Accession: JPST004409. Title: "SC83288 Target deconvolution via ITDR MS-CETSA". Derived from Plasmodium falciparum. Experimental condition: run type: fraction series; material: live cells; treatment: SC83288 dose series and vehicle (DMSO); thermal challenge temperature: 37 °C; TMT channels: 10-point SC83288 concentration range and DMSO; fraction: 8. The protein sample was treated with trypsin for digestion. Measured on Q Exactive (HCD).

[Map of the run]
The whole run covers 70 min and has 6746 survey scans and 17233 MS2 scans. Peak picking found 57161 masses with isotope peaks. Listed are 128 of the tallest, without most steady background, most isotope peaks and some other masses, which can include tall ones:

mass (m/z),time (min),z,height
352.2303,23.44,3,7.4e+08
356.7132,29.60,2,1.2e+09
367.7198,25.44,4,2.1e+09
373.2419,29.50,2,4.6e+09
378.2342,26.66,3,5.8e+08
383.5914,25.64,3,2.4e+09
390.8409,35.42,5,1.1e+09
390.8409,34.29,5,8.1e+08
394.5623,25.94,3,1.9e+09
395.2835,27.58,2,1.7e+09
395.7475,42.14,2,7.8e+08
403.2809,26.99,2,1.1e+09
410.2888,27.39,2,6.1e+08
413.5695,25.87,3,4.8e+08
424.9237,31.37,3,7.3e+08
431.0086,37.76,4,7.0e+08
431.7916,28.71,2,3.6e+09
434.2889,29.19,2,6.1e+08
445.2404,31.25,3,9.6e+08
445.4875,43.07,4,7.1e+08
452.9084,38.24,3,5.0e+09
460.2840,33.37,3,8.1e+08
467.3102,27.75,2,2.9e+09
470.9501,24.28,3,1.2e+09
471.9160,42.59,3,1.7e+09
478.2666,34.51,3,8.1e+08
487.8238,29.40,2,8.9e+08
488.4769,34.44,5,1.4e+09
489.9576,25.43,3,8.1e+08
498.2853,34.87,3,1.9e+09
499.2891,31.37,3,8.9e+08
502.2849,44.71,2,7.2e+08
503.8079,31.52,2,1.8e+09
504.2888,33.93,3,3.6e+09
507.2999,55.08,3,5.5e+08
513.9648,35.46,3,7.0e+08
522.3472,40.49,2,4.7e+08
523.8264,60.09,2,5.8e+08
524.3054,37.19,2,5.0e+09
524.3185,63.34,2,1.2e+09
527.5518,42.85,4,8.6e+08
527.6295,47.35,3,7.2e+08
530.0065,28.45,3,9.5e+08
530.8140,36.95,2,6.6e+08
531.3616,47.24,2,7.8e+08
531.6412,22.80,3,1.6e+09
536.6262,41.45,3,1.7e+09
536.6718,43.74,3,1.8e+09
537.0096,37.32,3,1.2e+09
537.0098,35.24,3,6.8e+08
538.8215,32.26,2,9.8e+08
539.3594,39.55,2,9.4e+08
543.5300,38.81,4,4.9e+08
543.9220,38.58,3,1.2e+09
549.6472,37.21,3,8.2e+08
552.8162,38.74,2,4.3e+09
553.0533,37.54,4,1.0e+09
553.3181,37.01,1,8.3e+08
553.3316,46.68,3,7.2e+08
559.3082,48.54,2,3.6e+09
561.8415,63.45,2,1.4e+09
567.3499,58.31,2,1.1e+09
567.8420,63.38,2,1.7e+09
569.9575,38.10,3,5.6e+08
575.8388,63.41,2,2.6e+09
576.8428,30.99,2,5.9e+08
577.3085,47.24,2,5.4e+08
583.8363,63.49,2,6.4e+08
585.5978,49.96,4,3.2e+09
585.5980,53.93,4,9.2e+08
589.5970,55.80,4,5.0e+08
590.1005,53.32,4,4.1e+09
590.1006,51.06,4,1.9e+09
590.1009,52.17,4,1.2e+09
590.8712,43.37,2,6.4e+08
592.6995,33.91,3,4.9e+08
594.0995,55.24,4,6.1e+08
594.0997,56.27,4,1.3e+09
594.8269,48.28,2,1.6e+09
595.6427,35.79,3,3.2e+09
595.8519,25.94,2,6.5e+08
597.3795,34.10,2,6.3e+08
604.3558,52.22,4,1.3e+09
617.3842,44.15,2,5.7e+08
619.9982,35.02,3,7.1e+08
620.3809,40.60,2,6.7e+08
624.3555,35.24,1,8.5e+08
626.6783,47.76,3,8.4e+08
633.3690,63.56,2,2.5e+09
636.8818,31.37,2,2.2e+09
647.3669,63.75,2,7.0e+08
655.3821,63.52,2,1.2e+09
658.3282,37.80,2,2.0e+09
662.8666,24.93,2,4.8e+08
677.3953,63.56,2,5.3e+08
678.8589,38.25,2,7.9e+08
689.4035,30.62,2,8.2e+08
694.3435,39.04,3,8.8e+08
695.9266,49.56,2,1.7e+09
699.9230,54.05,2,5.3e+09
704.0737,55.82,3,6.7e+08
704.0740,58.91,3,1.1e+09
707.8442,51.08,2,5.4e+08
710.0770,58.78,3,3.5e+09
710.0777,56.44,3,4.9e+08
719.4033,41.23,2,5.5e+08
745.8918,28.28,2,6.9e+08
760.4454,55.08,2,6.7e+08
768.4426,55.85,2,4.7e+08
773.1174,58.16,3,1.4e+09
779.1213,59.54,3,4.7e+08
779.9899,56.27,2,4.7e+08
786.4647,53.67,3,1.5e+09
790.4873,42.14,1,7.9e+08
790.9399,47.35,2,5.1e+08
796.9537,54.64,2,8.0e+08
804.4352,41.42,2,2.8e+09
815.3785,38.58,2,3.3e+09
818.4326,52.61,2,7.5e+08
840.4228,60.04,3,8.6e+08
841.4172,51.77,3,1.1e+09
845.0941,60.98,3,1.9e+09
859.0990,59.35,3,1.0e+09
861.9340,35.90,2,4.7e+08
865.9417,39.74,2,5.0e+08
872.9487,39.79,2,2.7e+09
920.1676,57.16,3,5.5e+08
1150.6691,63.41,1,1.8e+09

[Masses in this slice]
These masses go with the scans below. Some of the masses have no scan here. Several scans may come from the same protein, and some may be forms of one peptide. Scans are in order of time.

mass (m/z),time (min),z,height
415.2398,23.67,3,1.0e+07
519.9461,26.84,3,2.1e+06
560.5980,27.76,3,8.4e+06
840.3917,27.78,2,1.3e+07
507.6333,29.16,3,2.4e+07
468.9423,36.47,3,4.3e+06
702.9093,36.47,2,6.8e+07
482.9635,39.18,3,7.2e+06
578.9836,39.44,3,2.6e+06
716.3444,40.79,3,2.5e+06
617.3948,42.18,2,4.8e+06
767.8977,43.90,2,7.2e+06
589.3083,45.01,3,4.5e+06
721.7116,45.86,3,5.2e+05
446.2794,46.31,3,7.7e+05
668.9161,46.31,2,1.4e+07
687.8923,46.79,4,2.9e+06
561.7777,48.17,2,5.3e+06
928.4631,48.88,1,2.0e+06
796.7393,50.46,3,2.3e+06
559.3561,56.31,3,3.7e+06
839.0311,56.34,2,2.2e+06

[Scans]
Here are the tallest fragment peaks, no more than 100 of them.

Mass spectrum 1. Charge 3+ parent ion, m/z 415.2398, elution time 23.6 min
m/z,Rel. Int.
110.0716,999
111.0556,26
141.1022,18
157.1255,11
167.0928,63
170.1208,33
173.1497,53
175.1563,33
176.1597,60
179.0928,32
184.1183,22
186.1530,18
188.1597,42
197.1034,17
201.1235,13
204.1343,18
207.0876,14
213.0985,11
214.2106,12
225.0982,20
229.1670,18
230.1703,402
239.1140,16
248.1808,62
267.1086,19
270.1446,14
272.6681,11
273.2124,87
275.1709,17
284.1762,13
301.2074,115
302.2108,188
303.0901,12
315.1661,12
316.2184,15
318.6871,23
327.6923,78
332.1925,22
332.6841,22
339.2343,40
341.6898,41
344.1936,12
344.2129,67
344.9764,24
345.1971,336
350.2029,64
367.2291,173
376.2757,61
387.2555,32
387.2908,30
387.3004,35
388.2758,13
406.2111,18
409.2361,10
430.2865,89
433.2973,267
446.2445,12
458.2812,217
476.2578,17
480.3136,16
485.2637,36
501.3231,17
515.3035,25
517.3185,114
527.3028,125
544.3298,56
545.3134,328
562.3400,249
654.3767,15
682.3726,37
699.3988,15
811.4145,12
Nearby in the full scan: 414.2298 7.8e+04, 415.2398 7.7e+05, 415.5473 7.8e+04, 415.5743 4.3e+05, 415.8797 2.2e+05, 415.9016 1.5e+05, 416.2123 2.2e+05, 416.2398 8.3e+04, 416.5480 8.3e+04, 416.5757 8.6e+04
Likeliest peptide: [+229.1629]-HLSDEGK[+229.1629] - 0.98
Source protein: phenylalanine--tRNA ligase (PF3D7_0109800, Q8I246)
Annotated peaks: 110.0716 [imm. H]; 184.1183 [b1^2]; 201.1235 [int(LS)]; 230.1703 [whole tag]; 272.6681 [y3-18^2]; 275.1709 [b3-18^2]; 284.1762 [b3^2]; 332.6841 [b4-18^2]; 339.2343 [a1]; 341.6898 [b4^2]; 367.2291 [b1]; 376.2757 [y1]; 406.2111 [b5^2]; 409.2361 [prec-18^3]; 433.2973 [y2]; 480.3136 [b2]; 544.3298 [y3-18]; 545.3134 [y3-17]; 562.3400 [y3]; 654.3767 [a4]; 682.3726 [b4]; 811.4145 [b5]

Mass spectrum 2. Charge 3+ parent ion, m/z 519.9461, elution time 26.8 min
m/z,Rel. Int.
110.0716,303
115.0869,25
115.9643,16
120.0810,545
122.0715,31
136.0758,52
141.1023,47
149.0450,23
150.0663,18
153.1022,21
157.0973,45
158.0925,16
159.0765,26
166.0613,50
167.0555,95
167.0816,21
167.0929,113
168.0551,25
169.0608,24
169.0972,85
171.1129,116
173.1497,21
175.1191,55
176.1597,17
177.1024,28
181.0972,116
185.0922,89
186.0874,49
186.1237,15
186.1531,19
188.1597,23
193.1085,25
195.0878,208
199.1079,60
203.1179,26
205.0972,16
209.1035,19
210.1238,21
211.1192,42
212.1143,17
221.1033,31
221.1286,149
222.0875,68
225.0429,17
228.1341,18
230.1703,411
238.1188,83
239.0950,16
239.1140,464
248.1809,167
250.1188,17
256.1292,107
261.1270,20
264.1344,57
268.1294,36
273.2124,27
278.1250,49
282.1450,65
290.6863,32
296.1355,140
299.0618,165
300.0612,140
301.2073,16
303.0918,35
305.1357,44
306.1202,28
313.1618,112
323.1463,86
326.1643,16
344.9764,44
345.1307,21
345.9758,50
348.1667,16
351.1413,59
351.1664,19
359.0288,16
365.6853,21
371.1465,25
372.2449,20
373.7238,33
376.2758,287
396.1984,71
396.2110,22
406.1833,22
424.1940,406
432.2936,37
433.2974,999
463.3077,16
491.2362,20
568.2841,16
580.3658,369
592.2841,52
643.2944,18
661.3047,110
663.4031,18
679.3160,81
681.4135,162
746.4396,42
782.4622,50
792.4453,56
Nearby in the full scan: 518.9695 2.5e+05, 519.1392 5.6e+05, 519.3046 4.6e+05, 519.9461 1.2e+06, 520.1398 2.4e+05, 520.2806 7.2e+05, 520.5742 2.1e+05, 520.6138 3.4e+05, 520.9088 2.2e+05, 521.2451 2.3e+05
Likeliest peptide: THGQPASPTTFGK[+229.1629] - 0.99
Source protein: Adenylosuccinate lyase (adsl, E1CDY9)
Annotated peaks: 110.0716 [imm. H]; 120.0810 [imm. F]; 141.1023 [int(PA-28)]; 157.0973 [int(SP-28)]; 158.0925 [int(GQ-28)]; 159.0765 [int(AS)]; 167.0816 [int(SP-18)]; 167.0929 [int(HG-28)]; 169.0972 [int(PA)]; 171.1129 [int(PT-28)]; 177.1024 [int(FG-28)]; 181.0972 [int(PT-18)]; 185.0922 [int(SP)]; 186.0874 [int(GQ)]; 195.0878 [int(HG)]; 199.1079 [int(PT)]; 205.0972 [int(FG)]; 211.1192 [a2]; 221.1033 [b2-18]; 230.1703 [whole tag]; 238.1188 [int(PAS-18)]; 239.1140 [b2]; 256.1292 [int(PAS)]; 261.1270 [b5^2]; 278.1250 [b3-18]; 290.6863 [y3^2]; 296.1355 [b3]; 323.1463 [int(HGQ)]; 376.2758 [y1]; 396.1984 [a4]; 406.1833 [b4-18]; 424.1940 [b4]; 433.2974 [y2]; 580.3658 [y3]; 592.2841 [b6]; 661.3047 [b7-18]; 663.4031 [y4-18]; 679.3160 [b7]; 681.4135 [y4]; 782.4622 [y5]

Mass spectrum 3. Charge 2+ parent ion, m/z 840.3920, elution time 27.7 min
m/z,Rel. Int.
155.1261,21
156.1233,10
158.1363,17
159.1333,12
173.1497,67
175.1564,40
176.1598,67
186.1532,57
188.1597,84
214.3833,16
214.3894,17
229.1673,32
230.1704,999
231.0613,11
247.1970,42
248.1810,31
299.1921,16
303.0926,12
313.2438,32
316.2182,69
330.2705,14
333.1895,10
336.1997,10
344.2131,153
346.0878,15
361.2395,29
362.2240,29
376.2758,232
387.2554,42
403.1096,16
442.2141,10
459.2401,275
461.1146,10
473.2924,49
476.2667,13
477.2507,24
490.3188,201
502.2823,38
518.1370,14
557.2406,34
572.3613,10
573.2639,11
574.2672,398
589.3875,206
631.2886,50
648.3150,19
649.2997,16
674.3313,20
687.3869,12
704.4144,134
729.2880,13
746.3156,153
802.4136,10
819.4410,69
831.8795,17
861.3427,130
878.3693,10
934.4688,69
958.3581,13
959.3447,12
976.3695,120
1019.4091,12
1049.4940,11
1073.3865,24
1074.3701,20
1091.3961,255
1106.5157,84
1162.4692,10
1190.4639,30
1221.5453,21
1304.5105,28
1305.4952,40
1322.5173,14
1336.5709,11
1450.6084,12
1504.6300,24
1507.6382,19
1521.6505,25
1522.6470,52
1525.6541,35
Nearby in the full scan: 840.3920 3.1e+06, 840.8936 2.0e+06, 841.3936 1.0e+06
Likeliest peptide: [+229.1629]-NDDGDDDDVNK[+229.1629] - 0.99
Source protein: phenylalanine--tRNA ligase (PF3D7_0109800, Q8I246)
Annotated peaks: 230.1704 [whole tag]; 231.0613 [int(DD)]; 316.2182 [a1]; 344.2131 [b1]; 346.0878 [int(DDD)]; 376.2758 [y1]; 403.1096 [int(DDGD)]; 442.2141 [b2-17]; 459.2401 [b2]; 461.1146 [int(DDDD)]; 473.2924 [y2-17]; 490.3188 [y2]; 557.2406 [b3-17]; 572.3613 [y3-17]; 574.2672 [b3]; 589.3875 [y3]; 631.2886 [b4]; 687.3869 [y4-17]; 704.4144 [y4]; 729.2880 [b5-17]; 746.3156 [b5]; 802.4136 [y5-17]; 819.4410 [y5]; 831.8795 [prec-17^2]; 861.3427 [b6]; 934.4688 [y6]; 958.3581 [b7-18]; 959.3447 [b7-17]; 976.3695 [b7]; 1049.4940 [y7]; 1073.3865 [b8-18]; 1074.3701 [b8-17]; 1091.3961 [b8]; 1106.5157 [y8]; 1162.4692 [a9]; 1190.4639 [b9]; 1221.5453 [y9]; 1304.5105 [b10]; 1336.5709 [y10]

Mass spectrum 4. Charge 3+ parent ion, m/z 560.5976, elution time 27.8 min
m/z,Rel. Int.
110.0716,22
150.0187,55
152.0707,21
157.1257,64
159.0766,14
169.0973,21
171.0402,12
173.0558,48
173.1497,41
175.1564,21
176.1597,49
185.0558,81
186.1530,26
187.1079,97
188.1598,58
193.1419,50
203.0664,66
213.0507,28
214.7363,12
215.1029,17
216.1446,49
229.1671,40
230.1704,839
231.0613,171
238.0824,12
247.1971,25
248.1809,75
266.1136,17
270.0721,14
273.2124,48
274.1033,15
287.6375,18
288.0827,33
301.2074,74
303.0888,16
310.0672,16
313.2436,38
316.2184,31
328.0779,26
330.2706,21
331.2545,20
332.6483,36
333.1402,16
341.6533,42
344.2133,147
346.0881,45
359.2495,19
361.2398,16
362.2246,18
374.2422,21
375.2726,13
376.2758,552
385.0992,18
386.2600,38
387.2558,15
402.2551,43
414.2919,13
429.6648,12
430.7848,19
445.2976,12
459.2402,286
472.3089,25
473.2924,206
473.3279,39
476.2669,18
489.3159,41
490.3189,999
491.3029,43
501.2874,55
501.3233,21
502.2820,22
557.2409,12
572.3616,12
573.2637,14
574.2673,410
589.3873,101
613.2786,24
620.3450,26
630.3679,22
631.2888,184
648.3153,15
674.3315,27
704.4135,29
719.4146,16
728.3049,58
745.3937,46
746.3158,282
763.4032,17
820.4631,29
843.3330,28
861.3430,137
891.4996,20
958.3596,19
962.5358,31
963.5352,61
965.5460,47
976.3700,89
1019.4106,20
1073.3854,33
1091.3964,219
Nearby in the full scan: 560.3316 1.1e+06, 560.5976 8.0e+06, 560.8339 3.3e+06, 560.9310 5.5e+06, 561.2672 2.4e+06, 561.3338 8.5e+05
Same neutral mass as scan 3, at another charge and at about the same time. The peaks in common include scan 3's b5, b6, b7, b8, y1, y2, y3 and y4.
Likeliest peptide: [+229.1629]-NDDGDDDDVNK[+229.1629] - 0.99
Source protein: phenylalanine--tRNA ligase (PF3D7_0109800, Q8I246)
Annotated peaks: 173.0558 [int(DG)]; 187.1079 [int(DV-28)]; 203.0664 [int(DD-28)]; 215.1029 [int(DV)]; 230.1704 [whole tag]; 231.0613 [int(DD)]; 288.0827 [int(DDG)]; 316.2184 [a1]; 344.2133 [b1]; 346.0881 [int(DDD)]; 359.2495 [y1-17]; 376.2758 [y1]; 459.2402 [b2]; 472.3089 [y2-18]; 473.2924 [y2-17]; 490.3189 [y2]; 557.2409 [b3-17]; 572.3616 [y3-17]; 574.2673 [b3]; 589.3873 [y3]; 613.2786 [b4-18]; 631.2888 [b4]; 704.4135 [y4]; 728.3049 [b5-18]; 746.3158 [b5]; 843.3330 [b6-18]; 861.3430 [b6]; 958.3596 [b7-18]; 976.3700 [b7]; 1073.3854 [b8-18]; 1091.3964 [b8]

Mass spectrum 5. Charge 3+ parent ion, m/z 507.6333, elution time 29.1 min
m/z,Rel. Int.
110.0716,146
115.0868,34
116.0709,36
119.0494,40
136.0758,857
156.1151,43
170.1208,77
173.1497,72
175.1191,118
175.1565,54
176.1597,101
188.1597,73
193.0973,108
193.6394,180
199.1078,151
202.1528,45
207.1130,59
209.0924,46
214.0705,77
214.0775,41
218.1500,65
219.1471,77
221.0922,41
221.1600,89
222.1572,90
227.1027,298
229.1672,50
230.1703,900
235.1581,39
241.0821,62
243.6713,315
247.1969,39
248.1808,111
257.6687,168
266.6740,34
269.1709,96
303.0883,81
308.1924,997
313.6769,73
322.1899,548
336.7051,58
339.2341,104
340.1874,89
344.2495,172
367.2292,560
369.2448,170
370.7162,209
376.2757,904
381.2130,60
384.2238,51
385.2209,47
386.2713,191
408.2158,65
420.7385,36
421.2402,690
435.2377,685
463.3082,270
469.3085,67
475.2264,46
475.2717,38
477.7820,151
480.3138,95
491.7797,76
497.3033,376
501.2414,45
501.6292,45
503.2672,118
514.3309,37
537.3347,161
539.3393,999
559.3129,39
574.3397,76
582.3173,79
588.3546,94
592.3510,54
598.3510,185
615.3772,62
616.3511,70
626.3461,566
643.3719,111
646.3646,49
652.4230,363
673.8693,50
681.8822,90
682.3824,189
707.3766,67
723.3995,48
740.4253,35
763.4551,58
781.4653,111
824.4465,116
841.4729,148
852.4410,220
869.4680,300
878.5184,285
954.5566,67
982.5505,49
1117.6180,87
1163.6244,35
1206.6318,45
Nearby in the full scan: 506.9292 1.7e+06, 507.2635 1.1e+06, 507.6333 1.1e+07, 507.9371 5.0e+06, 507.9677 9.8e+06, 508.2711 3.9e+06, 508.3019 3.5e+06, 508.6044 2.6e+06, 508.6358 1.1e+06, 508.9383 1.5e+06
Likeliest peptide: [+229.1629]-RQEPEIYK[+229.1629] - 0.99
Source protein: phosphoenolpyruvate carboxykinase (ATP) (PEPCK, Q9U750)
Annotated peaks: 136.0758 [imm. Y]; 193.6394 [b1^2]; 199.1078 [int(EP-28)]; 209.0924 [int(EP-18)]; 227.1027 [int(EP)]; 230.1703 [whole tag]; 257.6687 [b2^2]; 313.6769 [b3-17^2]; 322.1899 [b3^2]; 340.1874 [int(PEI)]; 370.7162 [b4^2]; 376.2757 [y1]; 386.2713 [b1]; 435.2377 [b5^2]; 491.7797 [b6^2]; 497.3033 [b2-17]; 501.6292 [prec-18^3]; 514.3309 [b2]; 539.3393 [y2]; 559.3129 [y7-18^2]; 615.3772 [a3]; 626.3461 [b3-17]; 643.3719 [b3]; 652.4230 [y3]; 723.3995 [b4-17]; 740.4253 [b4]; 763.4551 [y4-18]; 781.4653 [y4]; 841.4729 [a5]; 852.4410 [b5-17]; 869.4680 [b5]; 878.5184 [y5]; 954.5566 [a6]; 982.5505 [b6]; 1117.6180 [y7-18]

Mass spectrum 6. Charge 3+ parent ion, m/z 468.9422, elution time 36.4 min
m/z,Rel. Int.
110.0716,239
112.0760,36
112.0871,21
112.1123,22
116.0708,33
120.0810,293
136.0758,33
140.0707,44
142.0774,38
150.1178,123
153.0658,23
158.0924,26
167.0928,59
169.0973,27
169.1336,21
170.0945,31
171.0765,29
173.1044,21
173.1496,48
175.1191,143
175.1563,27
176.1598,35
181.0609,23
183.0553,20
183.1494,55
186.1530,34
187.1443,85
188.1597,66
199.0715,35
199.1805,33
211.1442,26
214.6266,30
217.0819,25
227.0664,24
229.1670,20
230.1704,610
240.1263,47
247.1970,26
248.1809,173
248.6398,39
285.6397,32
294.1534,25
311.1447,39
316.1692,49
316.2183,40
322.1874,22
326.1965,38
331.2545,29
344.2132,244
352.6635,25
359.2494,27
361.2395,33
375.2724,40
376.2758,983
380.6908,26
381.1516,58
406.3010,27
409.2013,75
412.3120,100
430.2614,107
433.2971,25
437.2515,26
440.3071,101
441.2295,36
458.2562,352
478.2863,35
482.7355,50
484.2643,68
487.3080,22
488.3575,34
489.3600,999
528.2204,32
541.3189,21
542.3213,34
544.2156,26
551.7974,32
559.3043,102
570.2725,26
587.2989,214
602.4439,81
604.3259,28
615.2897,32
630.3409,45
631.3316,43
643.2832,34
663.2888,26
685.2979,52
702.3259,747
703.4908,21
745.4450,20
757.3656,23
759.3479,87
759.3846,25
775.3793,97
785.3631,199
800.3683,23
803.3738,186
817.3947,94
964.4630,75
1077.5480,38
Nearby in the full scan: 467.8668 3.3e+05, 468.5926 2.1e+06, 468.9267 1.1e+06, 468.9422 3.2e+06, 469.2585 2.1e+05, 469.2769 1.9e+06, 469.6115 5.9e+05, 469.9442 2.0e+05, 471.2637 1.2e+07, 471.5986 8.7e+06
Likeliest peptide: [+229.1629]-NNEDTILK[+229.1629] - 0.98
Source protein: T-complex protein 1 subunit theta (PF3D7_0214000, O96220)
Annotated peaks: 199.0715 [int(DT-18)]; 217.0819 [int(DT)]; 230.1704 [whole tag]; 316.2183 [a1]; 344.2132 [b1]; 359.2494 [y1-17]; 376.2758 [y1]; 430.2614 [a2]; 441.2295 [b2-17]; 458.2562 [b2]; 489.3600 [y2]; 559.3043 [a3]; 570.2725 [b3-17]; 587.2989 [b3]; 602.4439 [y3]; 685.2979 [b4-17]; 702.3259 [b4]; 703.4908 [y4]; 775.3793 [a5]; 785.3631 [b5-18]; 803.3738 [b5]

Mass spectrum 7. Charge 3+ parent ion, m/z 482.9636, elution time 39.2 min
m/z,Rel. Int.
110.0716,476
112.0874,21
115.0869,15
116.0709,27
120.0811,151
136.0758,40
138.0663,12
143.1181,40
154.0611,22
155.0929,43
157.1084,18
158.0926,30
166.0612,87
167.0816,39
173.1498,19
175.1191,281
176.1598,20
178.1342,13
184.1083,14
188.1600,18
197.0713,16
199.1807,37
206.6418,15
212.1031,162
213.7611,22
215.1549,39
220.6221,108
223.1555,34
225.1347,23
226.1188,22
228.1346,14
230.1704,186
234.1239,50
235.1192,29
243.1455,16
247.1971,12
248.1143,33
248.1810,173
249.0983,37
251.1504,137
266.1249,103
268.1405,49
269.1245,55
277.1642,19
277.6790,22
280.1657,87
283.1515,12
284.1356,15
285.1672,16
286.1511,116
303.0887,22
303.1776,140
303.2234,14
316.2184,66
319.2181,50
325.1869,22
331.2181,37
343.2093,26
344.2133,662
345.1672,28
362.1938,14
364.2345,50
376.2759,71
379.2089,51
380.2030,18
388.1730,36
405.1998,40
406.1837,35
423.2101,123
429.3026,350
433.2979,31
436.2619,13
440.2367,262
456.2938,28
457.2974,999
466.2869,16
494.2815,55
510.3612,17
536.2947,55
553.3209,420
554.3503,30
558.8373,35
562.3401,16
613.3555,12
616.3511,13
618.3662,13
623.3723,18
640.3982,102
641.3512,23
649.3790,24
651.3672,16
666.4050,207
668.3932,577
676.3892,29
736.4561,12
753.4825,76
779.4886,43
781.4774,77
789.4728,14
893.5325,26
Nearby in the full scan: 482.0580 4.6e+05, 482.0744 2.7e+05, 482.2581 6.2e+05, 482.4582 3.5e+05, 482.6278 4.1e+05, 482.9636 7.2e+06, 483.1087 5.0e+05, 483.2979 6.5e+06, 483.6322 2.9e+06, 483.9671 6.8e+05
Likeliest peptide: [+229.1629]-NIPNIIIHQR - 0.99
Source protein: DNA replication licensing factor MCM3 (PF3D7_0527000, Q8I3J5)
Annotated peaks: 110.0716 [imm. H]; 112.0874 [imm. R-17]; 157.1084 [y1-18]; 158.0926 [y1-17]; 175.1191 [y1]; 184.1083 [int(PN-28)]; 212.1031 [int(PN)]; 220.6221 [y3^2]; 223.1555 [int(IH-28)]; 228.1346 [int(NI)]; 230.1704 [whole tag]; 251.1504 [int(IH)]; 266.1249 [int(HQ)]; 277.1642 [y4^2]; 285.1672 [y2-18]; 286.1511 [y2-17]; 303.1776 [y2]; 316.2184 [a1]; 325.1869 [int(IPN)]; 344.2133 [b1]; 364.2345 [int(IIH)]; 379.2089 [int(IHQ)]; 423.2101 [y3-17]; 429.3026 [a2]; 440.2367 [y3]; 457.2974 [b2]; 536.2947 [y4-17]; 553.3209 [y4]; 554.3503 [b3]; 640.3982 [a4]; 649.3790 [y5-17]; 651.3672 [b4-17]; 666.4050 [y5]; 668.3932 [b4]; 753.4825 [a5]; 779.4886 [y6]; 781.4774 [b5]; 893.5325 [y7]

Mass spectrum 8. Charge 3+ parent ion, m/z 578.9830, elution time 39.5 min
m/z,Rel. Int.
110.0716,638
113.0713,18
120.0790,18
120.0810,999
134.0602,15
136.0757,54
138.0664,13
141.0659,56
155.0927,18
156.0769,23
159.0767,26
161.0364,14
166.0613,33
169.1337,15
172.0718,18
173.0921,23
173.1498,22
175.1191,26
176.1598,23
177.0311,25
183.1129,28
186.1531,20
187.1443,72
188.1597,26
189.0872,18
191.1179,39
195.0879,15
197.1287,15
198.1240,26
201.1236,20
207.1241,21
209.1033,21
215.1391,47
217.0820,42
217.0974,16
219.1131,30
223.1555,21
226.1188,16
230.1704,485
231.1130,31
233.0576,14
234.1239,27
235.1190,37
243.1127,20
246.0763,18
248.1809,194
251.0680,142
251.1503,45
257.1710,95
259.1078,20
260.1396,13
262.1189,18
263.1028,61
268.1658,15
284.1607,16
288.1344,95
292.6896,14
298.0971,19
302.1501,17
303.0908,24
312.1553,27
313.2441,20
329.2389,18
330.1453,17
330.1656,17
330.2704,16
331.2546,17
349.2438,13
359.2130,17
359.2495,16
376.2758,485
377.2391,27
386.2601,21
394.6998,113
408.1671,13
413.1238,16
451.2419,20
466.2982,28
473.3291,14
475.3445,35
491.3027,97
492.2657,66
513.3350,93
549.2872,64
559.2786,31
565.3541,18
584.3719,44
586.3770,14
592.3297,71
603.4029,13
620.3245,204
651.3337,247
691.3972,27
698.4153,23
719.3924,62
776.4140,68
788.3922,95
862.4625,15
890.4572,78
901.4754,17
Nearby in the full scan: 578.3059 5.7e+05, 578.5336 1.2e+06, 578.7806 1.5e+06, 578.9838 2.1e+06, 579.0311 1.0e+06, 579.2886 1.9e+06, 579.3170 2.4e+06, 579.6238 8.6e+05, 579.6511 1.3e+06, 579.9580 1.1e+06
Likeliest peptide: [+229.1629]-FN[+0.9840]GAVGNFNAHK[+229.1629] - 0.99
Source protein: Adenylosuccinate lyase (adsl, E1CDY9)
Annotated peaks: 110.0716 [imm. H]; 120.0810 [imm. F]; 172.0718 [int(GN)]; 209.1033 [int(AH)]; 230.1704 [whole tag]; 234.1239 [int(NF-28)]; 257.1710 [y2^2]; 262.1189 [int(NF)]; 292.6896 [y3^2]; 349.2438 [a1]; 359.2495 [y1-17]; 376.2758 [y1]; 377.2391 [b1]; 492.2657 [b2]; 513.3350 [y2]; 549.2872 [b3]; 584.3719 [y3]; 592.3297 [a4]; 620.3245 [b4]; 691.3972 [a5]; 698.4153 [y4]; 719.3924 [b5]; 776.4140 [b6]; 862.4625 [a7]; 890.4572 [b7]

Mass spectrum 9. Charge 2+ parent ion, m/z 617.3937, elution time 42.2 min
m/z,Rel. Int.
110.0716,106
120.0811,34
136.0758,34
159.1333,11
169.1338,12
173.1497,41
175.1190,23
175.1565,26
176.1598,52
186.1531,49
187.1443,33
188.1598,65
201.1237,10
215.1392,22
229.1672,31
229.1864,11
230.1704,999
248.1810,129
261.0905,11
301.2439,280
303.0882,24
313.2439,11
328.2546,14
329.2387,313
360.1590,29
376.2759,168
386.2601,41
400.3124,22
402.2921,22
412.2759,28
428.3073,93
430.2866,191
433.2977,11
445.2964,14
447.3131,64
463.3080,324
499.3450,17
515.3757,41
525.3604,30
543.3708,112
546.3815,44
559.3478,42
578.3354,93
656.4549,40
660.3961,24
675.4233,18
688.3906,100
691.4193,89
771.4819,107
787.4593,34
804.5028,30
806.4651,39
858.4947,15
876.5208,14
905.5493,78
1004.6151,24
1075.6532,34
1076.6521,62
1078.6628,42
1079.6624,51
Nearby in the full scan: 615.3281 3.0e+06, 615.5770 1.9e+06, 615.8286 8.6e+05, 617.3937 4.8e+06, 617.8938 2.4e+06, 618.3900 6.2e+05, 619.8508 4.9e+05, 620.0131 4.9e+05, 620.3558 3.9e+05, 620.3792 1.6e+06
Likeliest peptide: [+229.1629]-VTIIN[+0.9840]SK[+229.1629] - 0.99
Source protein: T-complex protein 1 subunit theta (PF3D7_0214000, O96220)
Annotated peaks: 187.1443 [int(TI-28)]; 215.1392 [int(TI)]; 230.1704 [whole tag]; 301.2439 [a1]; 329.2387 [b1]; 376.2759 [y1]; 402.2921 [a2]; 412.2759 [b2-18]; 430.2866 [b2]; 445.2964 [y2-18]; 463.3080 [y2]; 515.3757 [a3]; 525.3604 [b3-18]; 543.3708 [b3]; 578.3354 [y3]; 656.4549 [b4]; 691.4193 [y4]; 771.4819 [b5]; 804.5028 [y5]; 905.5493 [y6]

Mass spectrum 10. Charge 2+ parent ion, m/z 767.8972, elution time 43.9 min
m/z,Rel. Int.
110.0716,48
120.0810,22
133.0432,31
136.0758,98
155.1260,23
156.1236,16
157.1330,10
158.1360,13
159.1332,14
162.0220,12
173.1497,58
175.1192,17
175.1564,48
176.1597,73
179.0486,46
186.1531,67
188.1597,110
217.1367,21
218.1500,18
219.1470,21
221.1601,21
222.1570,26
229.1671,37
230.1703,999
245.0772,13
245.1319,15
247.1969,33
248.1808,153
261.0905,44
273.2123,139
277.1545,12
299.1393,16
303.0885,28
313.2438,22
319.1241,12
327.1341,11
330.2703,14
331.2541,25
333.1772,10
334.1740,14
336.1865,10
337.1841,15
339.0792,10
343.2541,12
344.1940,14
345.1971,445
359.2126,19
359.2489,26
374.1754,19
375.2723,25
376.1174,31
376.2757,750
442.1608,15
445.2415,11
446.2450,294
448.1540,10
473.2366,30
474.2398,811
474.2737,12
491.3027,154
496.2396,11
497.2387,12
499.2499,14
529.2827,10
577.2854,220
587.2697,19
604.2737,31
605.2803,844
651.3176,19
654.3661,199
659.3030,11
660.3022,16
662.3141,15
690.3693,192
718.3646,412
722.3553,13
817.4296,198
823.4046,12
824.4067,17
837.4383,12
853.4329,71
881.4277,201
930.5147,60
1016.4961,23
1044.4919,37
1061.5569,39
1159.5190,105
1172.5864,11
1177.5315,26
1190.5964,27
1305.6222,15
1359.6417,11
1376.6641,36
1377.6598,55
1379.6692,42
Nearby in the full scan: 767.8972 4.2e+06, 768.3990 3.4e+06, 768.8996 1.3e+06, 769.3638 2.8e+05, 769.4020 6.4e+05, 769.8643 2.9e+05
Likeliest peptide: [+229.1629]-DEMIYYDK[+229.1629] - 0.99
Source protein: DNA replication licensing factor MCM3 (PF3D7_0527000, Q8I3J5)
Annotated peaks: 136.0758 [imm. Y]; 217.1367 [int(MI-28)]; 230.1703 [whole tag]; 245.1319 [int(MI)]; 261.0905 [int(EM)]; 277.1545 [int(IY)]; 299.1393 [int(YY-28)]; 327.1341 [int(YY)]; 345.1971 [b1]; 359.2489 [y1-17]; 374.1754 [int(EMI)]; 376.2757 [y1]; 442.1608 [int(YYD)]; 446.2450 [a2]; 474.2398 [b2]; 474.2737 [y2-17]; 491.3027 [y2]; 577.2854 [a3]; 587.2697 [b3-18]; 605.2803 [b3]; 654.3661 [y3]; 690.3693 [a4]; 718.3646 [b4]; 817.4296 [y4]; 853.4329 [a5]; 881.4277 [b5]; 930.5147 [y5]; 1016.4961 [a6]; 1044.4919 [b6]; 1061.5569 [y6]; 1159.5190 [b7]; 1172.5864 [y7-18]; 1190.5964 [y7]

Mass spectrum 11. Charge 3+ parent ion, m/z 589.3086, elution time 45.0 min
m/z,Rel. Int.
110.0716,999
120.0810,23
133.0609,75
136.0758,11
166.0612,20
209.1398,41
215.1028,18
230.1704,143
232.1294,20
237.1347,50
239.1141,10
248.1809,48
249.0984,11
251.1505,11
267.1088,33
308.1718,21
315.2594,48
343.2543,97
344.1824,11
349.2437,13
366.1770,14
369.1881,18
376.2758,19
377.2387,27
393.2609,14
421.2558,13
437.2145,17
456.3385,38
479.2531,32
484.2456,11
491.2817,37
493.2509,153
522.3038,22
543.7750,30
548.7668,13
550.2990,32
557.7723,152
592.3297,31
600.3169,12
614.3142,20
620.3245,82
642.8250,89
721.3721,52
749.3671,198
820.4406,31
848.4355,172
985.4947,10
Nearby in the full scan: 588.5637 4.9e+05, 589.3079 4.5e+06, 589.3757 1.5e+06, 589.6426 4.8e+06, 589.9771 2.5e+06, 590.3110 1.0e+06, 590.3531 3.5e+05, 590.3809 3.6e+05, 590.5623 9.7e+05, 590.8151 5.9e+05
Likeliest peptide: [+229.1629]-FNEEVHELGLHVN - 0.99
Source protein: phosphoenolpyruvate carboxykinase (ATP) (PEPCK, Q9U750)
Annotated peaks: 110.0716 [imm. H]; 120.0810 [imm. F]; 133.0609 [y1]; 209.1398 [int(VH-28)]; 215.1028 [y2-17]; 230.1704 [whole tag]; 232.1294 [y2]; 237.1347 [int(VH)]; 239.1141 [int(HE-28)]; 249.0984 [int(HE-18)]; 251.1505 [int(LH)]; 267.1088 [int(HE)]; 308.1718 [int(GLH)]; 349.2437 [a1]; 366.1770 [int(EVH)]; 369.1881 [y3]; 377.2387 [b1]; 421.2558 [int(LGLH)]; 437.2145 [int(HELG)]; 484.2456 [b6-18^2]; 491.2817 [b2]; 493.2509 [b6^2]; 548.7668 [b7-18^2]; 557.7723 [b7^2]; 592.3297 [a3]; 614.3142 [b8^2]; 620.3245 [b3]; 642.8250 [b9^2]; 721.3721 [a4]; 749.3671 [b4]; 820.4406 [a5]; 848.4355 [b5]; 985.4947 [b6]

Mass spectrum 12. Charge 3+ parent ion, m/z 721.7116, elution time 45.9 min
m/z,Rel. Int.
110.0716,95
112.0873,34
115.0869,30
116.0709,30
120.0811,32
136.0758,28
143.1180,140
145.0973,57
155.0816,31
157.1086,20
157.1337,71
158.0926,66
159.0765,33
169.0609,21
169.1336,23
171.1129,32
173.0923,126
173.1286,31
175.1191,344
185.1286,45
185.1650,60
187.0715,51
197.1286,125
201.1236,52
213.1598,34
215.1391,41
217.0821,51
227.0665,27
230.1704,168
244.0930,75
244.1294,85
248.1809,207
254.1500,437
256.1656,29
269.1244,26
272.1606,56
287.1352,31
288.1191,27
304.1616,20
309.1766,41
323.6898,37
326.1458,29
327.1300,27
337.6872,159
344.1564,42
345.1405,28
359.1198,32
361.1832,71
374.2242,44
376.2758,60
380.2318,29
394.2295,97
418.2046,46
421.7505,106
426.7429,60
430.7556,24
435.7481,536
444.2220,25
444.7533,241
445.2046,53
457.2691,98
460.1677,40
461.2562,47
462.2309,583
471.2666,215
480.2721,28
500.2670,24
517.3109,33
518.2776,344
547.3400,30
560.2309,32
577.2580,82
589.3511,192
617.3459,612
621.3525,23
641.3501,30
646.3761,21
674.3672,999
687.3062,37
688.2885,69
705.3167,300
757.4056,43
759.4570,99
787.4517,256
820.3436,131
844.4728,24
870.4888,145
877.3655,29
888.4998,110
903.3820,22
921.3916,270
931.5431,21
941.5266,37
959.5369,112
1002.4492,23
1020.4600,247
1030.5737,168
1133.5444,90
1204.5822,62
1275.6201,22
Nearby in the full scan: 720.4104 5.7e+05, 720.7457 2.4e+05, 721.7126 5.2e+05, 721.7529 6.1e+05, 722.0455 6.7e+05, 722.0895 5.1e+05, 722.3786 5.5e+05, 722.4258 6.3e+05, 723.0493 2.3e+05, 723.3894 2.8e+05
Likeliest peptide: [+229.1629]-GSSGVGLTAAIVTDQDTGER - 0.99
Source protein: DNA replication licensing factor MCM3 (PF3D7_0527000, Q8I3J5)
Annotated peaks: 112.0873 [imm. R-17]; 143.1180 [int(GL-28)]; 145.0973 [int(TA-28)]; 155.0816 [int(TA-18)]; 157.1086 [y1-18]; 157.1337 [int(AI-28)]; 158.0926 [y1-17]; 159.0765 [int(TG)]; 169.0609 [int(GE-18)]; 171.1129 [int(GL)]; 173.0923 [int(TA)]; 173.1286 [int(VT-28)]; 175.1191 [y1]; 185.1286 [int(AI)]; 185.1650 [int(IV-28)]; 187.0715 [int(GE)]; 197.1286 [int(LT-18)]; 201.1236 [int(VT)]; 213.1598 [int(IV)]; 215.1391 [int(LT)]; 217.0821 [int(TD)]; 230.1704 [whole tag]; 244.0930 [int(DQ)]; 244.1294 [int(SGV)]; 254.1500 [int(GLT-18)]; 256.1656 [int(AAI)]; 272.1606 [int(GLT)]; 287.1352 [y2-17]; 288.1191 [int(TGE)]; 304.1616 [y2]; 327.1300 [int(TDQ-18)]; 344.1564 [y3-17]; 345.1405 [int(TDQ)]; 359.1198 [int(DQD)]; 361.1832 [y3]; 374.2242 [b2]; 444.2220 [y4-18]; 445.2046 [y4-17]; 460.1677 [int(TDQD)]; 461.2562 [b3]; 462.2309 [y4]; 500.2670 [b4-18]; 518.2776 [b4]; 560.2309 [y5-17]; 577.2580 [y5]; 589.3511 [a5]; 617.3459 [b5]; 646.3761 [a6]; 674.3672 [b6]; 687.3062 [y6-18]; 688.2885 [y6-17]; 705.3167 [y6]; 759.4570 [a7]; 787.4517 [b7]; 820.3436 [y7]; 870.4888 [b8-18]; 888.4998 [b8]; 903.3820 [y8-18]; 921.3916 [y8]; 931.5431 [a9]; 941.5266 [b9-18]; 959.5369 [b9]; 1002.4492 [y9-18]; 1020.4600 [y9]; 1030.5737 [b10]; 1133.5444 [y10]; 1204.5822 [y11]; 1275.6201 [y12]

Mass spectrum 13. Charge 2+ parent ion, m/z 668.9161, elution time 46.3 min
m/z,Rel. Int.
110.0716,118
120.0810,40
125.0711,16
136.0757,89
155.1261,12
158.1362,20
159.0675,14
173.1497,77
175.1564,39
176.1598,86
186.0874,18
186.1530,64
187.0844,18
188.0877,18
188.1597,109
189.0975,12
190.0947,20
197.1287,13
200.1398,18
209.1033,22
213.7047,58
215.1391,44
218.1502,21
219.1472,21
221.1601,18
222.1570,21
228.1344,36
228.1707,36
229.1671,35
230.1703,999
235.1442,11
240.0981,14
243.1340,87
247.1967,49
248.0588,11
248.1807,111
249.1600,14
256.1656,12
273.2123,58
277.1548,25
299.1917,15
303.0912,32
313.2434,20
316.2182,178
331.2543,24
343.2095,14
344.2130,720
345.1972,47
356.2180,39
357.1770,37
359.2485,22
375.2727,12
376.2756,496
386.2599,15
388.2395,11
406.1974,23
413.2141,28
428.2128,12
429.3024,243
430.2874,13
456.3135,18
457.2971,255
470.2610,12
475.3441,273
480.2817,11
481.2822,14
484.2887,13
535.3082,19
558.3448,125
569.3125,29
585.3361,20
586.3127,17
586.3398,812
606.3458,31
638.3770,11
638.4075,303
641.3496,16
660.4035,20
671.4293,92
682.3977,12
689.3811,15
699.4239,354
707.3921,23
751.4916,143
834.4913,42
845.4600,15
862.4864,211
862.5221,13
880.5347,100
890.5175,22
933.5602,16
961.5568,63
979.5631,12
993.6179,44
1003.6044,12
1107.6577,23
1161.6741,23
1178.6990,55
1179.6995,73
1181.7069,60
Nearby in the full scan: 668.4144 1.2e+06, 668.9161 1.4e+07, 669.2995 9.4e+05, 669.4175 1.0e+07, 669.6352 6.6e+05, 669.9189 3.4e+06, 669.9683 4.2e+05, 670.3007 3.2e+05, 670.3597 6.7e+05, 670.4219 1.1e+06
Likeliest peptide: [+229.1629]-NIEIYVK[+229.1629] - 0.99
Source protein: Adenylosuccinate lyase (adsl, E1CDY9)
Annotated peaks: 136.0757 [imm. Y]; 215.1391 [int(IE-28)]; 230.1703 [whole tag]; 243.1340 [int(IE)]; 249.1600 [int(IY-28)]; 277.1548 [int(IY)]; 316.2182 [a1]; 344.2130 [b1]; 356.2180 [int(IEI)]; 359.2485 [y1-17]; 376.2756 [y1]; 406.1974 [int(EIY)]; 429.3024 [a2]; 457.2971 [b2]; 475.3441 [y2]; 558.3448 [a3]; 569.3125 [b3-17]; 586.3398 [b3]; 638.4075 [y3]; 660.4035 [prec-17^2]; 671.4293 [a4]; 682.3977 [b4-17]; 699.4239 [b4]; 751.4916 [y4]; 834.4913 [a5]; 845.4600 [b5-17]; 862.4864 [b5]; 862.5221 [y5-18]; 880.5347 [y5]; 933.5602 [a6]; 961.5568 [b6]; 993.6179 [y6]

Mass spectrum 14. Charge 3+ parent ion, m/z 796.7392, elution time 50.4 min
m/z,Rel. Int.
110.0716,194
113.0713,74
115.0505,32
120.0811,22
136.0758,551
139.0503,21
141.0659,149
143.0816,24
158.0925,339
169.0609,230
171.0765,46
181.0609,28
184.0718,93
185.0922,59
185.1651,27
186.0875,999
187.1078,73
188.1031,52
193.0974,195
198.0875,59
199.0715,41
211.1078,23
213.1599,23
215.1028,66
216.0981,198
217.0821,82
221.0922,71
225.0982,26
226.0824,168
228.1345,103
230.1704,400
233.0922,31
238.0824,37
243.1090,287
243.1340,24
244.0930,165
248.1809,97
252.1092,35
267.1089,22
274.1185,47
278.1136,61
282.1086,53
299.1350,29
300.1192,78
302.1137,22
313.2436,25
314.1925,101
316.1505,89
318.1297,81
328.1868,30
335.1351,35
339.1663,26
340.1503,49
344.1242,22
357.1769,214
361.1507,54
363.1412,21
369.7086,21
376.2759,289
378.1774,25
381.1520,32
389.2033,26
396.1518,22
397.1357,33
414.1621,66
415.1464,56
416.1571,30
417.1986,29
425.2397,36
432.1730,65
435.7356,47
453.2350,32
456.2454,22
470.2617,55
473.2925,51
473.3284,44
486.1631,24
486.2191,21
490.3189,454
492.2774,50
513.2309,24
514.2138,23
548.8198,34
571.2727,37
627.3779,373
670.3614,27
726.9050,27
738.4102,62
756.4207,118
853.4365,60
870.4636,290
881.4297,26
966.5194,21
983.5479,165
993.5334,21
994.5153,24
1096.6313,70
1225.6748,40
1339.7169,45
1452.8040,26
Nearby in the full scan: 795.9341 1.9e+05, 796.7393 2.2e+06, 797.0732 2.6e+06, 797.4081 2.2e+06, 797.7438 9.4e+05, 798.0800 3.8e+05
Likeliest peptide: NAGYNTTDVLNELINEHNK[+229.1629] - 0.99
Source protein: T-complex protein 1 subunit theta (PF3D7_0214000, O96220)
Annotated peaks: 110.0716 [imm. H]; 136.0758 [imm. Y]; 158.0925 [a2]; 169.0609 [b2-17]; 185.1651 [int(VL-28)]; 186.0875 [b2]; 187.1078 [int(DV-28)]; 188.1031 [int(NT-28)]; 193.0974 [int(GY-28)]; 198.0875 [int(NT-18)]; 199.0715 [int(TD-18)]; 213.1599 [int(VL)]; 215.1028 [int(DV)]; 216.0981 [int(NT)]; 217.0821 [int(TD)]; 221.0922 [int(GY)]; 225.0982 [b3-18]; 226.0824 [b3-17]; 228.1345 [int(LN)]; 230.1704 [whole tag]; 243.1090 [b3]; 243.1340 [int(EL)]; 244.0930 [int(NE)]; 252.1092 [int(HN)]; 267.1089 [int(EH)]; 278.1136 [int(YN)]; 300.1192 [int(TTD-18)]; 314.1925 [y3^2]; 316.1505 [int(TDV)]; 318.1297 [int(TTD)]; 328.1868 [int(DVL)]; 335.1351 [int(GYN)]; 339.1663 [int(LNE-18)]; 357.1769 [int(LNE)]; 363.1412 [int(NEH-18)]; 369.7086 [y4-18^2]; 376.2759 [y1]; 381.1520 [int(NEH)]; 417.1986 [int(TTDV)]; 432.1730 [int(NTTD)]; 435.7356 [y5^2]; 456.2454 [int(VLNE)]; 470.2617 [int(LNEL)]; 473.2925 [y2-17]; 490.3189 [y2]; 492.2774 [y6^2]; 548.8198 [y7^2]; 627.3779 [y3]; 670.3614 [y9^2]; 726.9050 [y10^2]; 738.4102 [y4-18]; 756.4207 [y4]; 853.4365 [y5-17]; 870.4636 [y5]; 966.5194 [y6-17]; 983.5479 [y6]; 1096.6313 [y7]; 1225.6748 [y8]; 1339.7169 [y9]; 1452.8040 [y10]

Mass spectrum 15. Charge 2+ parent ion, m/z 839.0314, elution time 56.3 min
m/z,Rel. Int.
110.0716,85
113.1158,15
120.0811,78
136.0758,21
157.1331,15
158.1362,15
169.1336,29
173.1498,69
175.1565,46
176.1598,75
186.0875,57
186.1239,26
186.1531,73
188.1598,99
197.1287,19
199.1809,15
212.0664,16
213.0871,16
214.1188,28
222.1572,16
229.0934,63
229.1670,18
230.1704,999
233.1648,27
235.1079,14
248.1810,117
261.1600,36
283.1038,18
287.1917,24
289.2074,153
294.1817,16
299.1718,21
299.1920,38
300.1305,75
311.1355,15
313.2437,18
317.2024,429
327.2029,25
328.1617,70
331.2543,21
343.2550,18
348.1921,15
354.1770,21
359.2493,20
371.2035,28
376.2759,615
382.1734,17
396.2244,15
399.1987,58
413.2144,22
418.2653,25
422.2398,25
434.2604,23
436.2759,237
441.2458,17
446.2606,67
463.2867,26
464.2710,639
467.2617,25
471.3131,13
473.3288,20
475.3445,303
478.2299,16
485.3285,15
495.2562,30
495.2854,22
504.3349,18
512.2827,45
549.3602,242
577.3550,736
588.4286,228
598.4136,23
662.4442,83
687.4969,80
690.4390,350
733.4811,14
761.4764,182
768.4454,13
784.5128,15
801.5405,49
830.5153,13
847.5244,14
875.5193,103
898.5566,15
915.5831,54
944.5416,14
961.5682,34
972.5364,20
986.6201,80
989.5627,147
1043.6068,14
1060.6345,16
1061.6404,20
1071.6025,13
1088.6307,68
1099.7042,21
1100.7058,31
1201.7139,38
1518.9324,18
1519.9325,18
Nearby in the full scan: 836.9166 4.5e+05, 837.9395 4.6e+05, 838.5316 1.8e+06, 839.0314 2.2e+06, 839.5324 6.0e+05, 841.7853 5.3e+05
Likeliest peptide: [+229.1629]-SFLIANNVLVK[+229.1629] picked at isotope +1 - 0.99
Source protein: DNA replication licensing factor MCM3 (PF3D7_0527000, Q8I3J5)
Annotated peaks: 120.0811 [imm. F]; 186.0875 [int(AN)]; 186.1239 [int(NV-28)]; 214.1188 [int(NV)]; 229.0934 [int(NN)]; 230.1704 [whole tag]; 233.1648 [int(FL-28)]; 261.1600 [int(FL)]; 289.2074 [a1]; 299.1718 [int(IAN)]; 300.1305 [int(ANN)]; 317.2024 [b1]; 327.2029 [int(NVL)]; 328.1617 [int(NNV)]; 359.2493 [y1-17]; 376.2759 [y1]; 399.1987 [int(ANNV)]; 413.2144 [int(IANN)]; 436.2759 [a2]; 441.2458 [int(NNVL)]; 446.2606 [b2-18]; 464.2710 [b2]; 475.3445 [y2]; 549.3602 [a3]; 577.3550 [b3]; 588.4286 [y3]; 662.4442 [a4]; 687.4969 [y4]; 690.4390 [b4]; 733.4811 [a5]; 761.4764 [b5]; 784.5128 [y5-17]; 801.5405 [y5]; 847.5244 [a6]; 875.5193 [b6]; 898.5566 [y6-17]; 915.5831 [y6]; 961.5682 [a7]; 972.5364 [b7-17]; 986.6201 [y7]; 989.5627 [b7]; 1060.6345 [a8]; 1061.6404 [a8 isotope]; 1071.6025 [b8-17]; 1088.6307 [b8]; 1099.7042 [y8]; 1100.7058 [y8 isotope]; 1201.7139 [b9]

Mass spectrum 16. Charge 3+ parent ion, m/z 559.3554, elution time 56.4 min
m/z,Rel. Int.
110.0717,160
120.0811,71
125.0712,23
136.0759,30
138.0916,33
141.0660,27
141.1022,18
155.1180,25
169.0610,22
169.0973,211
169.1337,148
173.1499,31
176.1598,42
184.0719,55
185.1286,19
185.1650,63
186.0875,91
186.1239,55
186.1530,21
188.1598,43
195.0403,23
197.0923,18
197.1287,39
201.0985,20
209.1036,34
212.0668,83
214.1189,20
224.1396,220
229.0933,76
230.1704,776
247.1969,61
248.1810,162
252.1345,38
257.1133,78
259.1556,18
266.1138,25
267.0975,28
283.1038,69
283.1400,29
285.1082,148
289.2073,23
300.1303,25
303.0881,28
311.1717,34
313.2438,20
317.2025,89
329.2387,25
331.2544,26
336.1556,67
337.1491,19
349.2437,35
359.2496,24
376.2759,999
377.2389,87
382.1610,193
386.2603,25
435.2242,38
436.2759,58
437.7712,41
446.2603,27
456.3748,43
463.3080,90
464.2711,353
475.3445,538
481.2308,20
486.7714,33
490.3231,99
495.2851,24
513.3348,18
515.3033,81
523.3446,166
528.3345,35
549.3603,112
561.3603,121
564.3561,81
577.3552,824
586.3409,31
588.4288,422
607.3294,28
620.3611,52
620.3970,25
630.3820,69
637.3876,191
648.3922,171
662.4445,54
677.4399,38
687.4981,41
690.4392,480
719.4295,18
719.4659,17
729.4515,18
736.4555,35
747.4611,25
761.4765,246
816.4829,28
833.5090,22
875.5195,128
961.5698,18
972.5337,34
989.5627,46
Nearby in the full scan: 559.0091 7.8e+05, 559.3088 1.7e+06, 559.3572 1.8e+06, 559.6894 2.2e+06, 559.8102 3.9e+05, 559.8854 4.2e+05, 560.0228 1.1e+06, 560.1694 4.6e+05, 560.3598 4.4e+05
Likeliest peptide: [+229.1629]-SFLIANNVLVK[+229.1629] - 0.99
Source protein: DNA replication licensing factor MCM3 (PF3D7_0527000, Q8I3J5)
Annotated peaks: 120.0811 [imm. F]; 185.1286 [int(IA)]; 186.0875 [int(AN)]; 186.1239 [int(NV-28)]; 201.0985 [int(NN-28)]; 214.1189 [int(NV)]; 229.0933 [int(NN)]; 230.1704 [whole tag]; 289.2073 [a1]; 300.1303 [int(ANN)]; 317.2025 [b1]; 359.2496 [y1-17]; 376.2759 [y1]; 436.2759 [a2]; 446.2603 [b2-18]; 464.2711 [b2]; 475.3445 [y2]; 549.3603 [a3]; 577.3552 [b3]; 588.4288 [y3]; 662.4445 [a4]; 687.4981 [y4]; 690.4392 [b4]; 761.4765 [b5]; 875.5195 [b6]; 961.5698 [a7]; 972.5337 [b7-17]; 989.5627 [b7]

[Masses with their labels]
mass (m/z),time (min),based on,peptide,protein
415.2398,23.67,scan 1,[+229.1629]-HLSDEGK[+229.1629],phenylalanine--tRNA ligase (Q8I246)
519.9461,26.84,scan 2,THGQPASPTTFGK[+229.1629],adsl
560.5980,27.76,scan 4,[+229.1629]-NDDGDDDDVNK[+229.1629],phenylalanine--tRNA ligase (Q8I246)
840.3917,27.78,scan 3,[+229.1629]-NDDGDDDDVNK[+229.1629],phenylalanine--tRNA ligase (Q8I246)
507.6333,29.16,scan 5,[+229.1629]-RQEPEIYK[+229.1629],PEPCK
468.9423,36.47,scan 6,[+229.1629]-NNEDTILK[+229.1629],T-complex protein 1 subunit theta (O96220)
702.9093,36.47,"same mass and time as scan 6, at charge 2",[+229.1629]-NNEDTILK[+229.1629],T-complex protein 1 subunit theta (O96220)
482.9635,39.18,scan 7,[+229.1629]-NIPNIIIHQR,DNA replication licensing factor MCM3 (Q8I3J5)
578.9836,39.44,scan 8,[+229.1629]-FN[+0.9840]GAVGNFNAHK[+229.1629],adsl
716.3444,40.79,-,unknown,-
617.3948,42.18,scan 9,[+229.1629]-VTIIN[+0.9840]SK[+229.1629],T-complex protein 1 subunit theta (O96220)
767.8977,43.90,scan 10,[+229.1629]-DEMIYYDK[+229.1629],DNA replication licensing factor MCM3 (Q8I3J5)
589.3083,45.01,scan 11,[+229.1629]-FNEEVHELGLHVN,PEPCK
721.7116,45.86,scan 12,[+229.1629]-GSSGVGLTAAIVTDQDTGER,DNA replication licensing factor MCM3 (Q8I3J5)
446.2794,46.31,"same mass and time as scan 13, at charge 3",[+229.1629]-NIEIYVK[+229.1629],adsl
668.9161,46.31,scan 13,[+229.1629]-NIEIYVK[+229.1629],adsl
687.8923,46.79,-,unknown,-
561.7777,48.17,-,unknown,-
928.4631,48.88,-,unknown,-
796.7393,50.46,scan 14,NAGYNTTDVLNELINEHNK[+229.1629],T-complex protein 1 subunit theta (O96220)
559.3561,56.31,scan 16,[+229.1629]-SFLIANNVLVK[+229.1629],DNA replication licensing factor MCM3 (Q8I3J5)
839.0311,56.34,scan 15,[+229.1629]-SFLIANNVLVK[+229.1629] picked at isotope +1,DNA replication licensing factor MCM3 (Q8I3J5)

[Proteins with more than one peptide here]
- Scans 1, 3 and 4: 2 peptides of phenylalanine--tRNA ligase (PF3D7_0109800, Q8I246). These scans cover residues 38-48 and 115-121 of its 575 residues.
- Scans 2, 8 and 13: 3 peptides of Adenylosuccinate lyase (adsl, E1CDY9). These scans cover residues 172-184 and 202-220 of its 471 residues.
- Scans 5 and 11: 2 peptides of phosphoenolpyruvate carboxykinase (ATP) (PEPCK, Q9U750). These scans cover residues 55-67 and 332-339 of its 583 residues.
- Scans 6, 9 and 14: 3 peptides of T-complex protein 1 subunit theta (PF3D7_0214000, O96220). These scans cover residues 21-28, 359-365 and 452-470 of its 542 residues.
- Scans 7, 10, 12, 15 and 16: 4 peptides of DNA replication licensing factor MCM3 (PF3D7_0527000, Q8I3J5). These scans cover residues 119-128, 354-364, 468-487 and 667-674 of its 962 residues.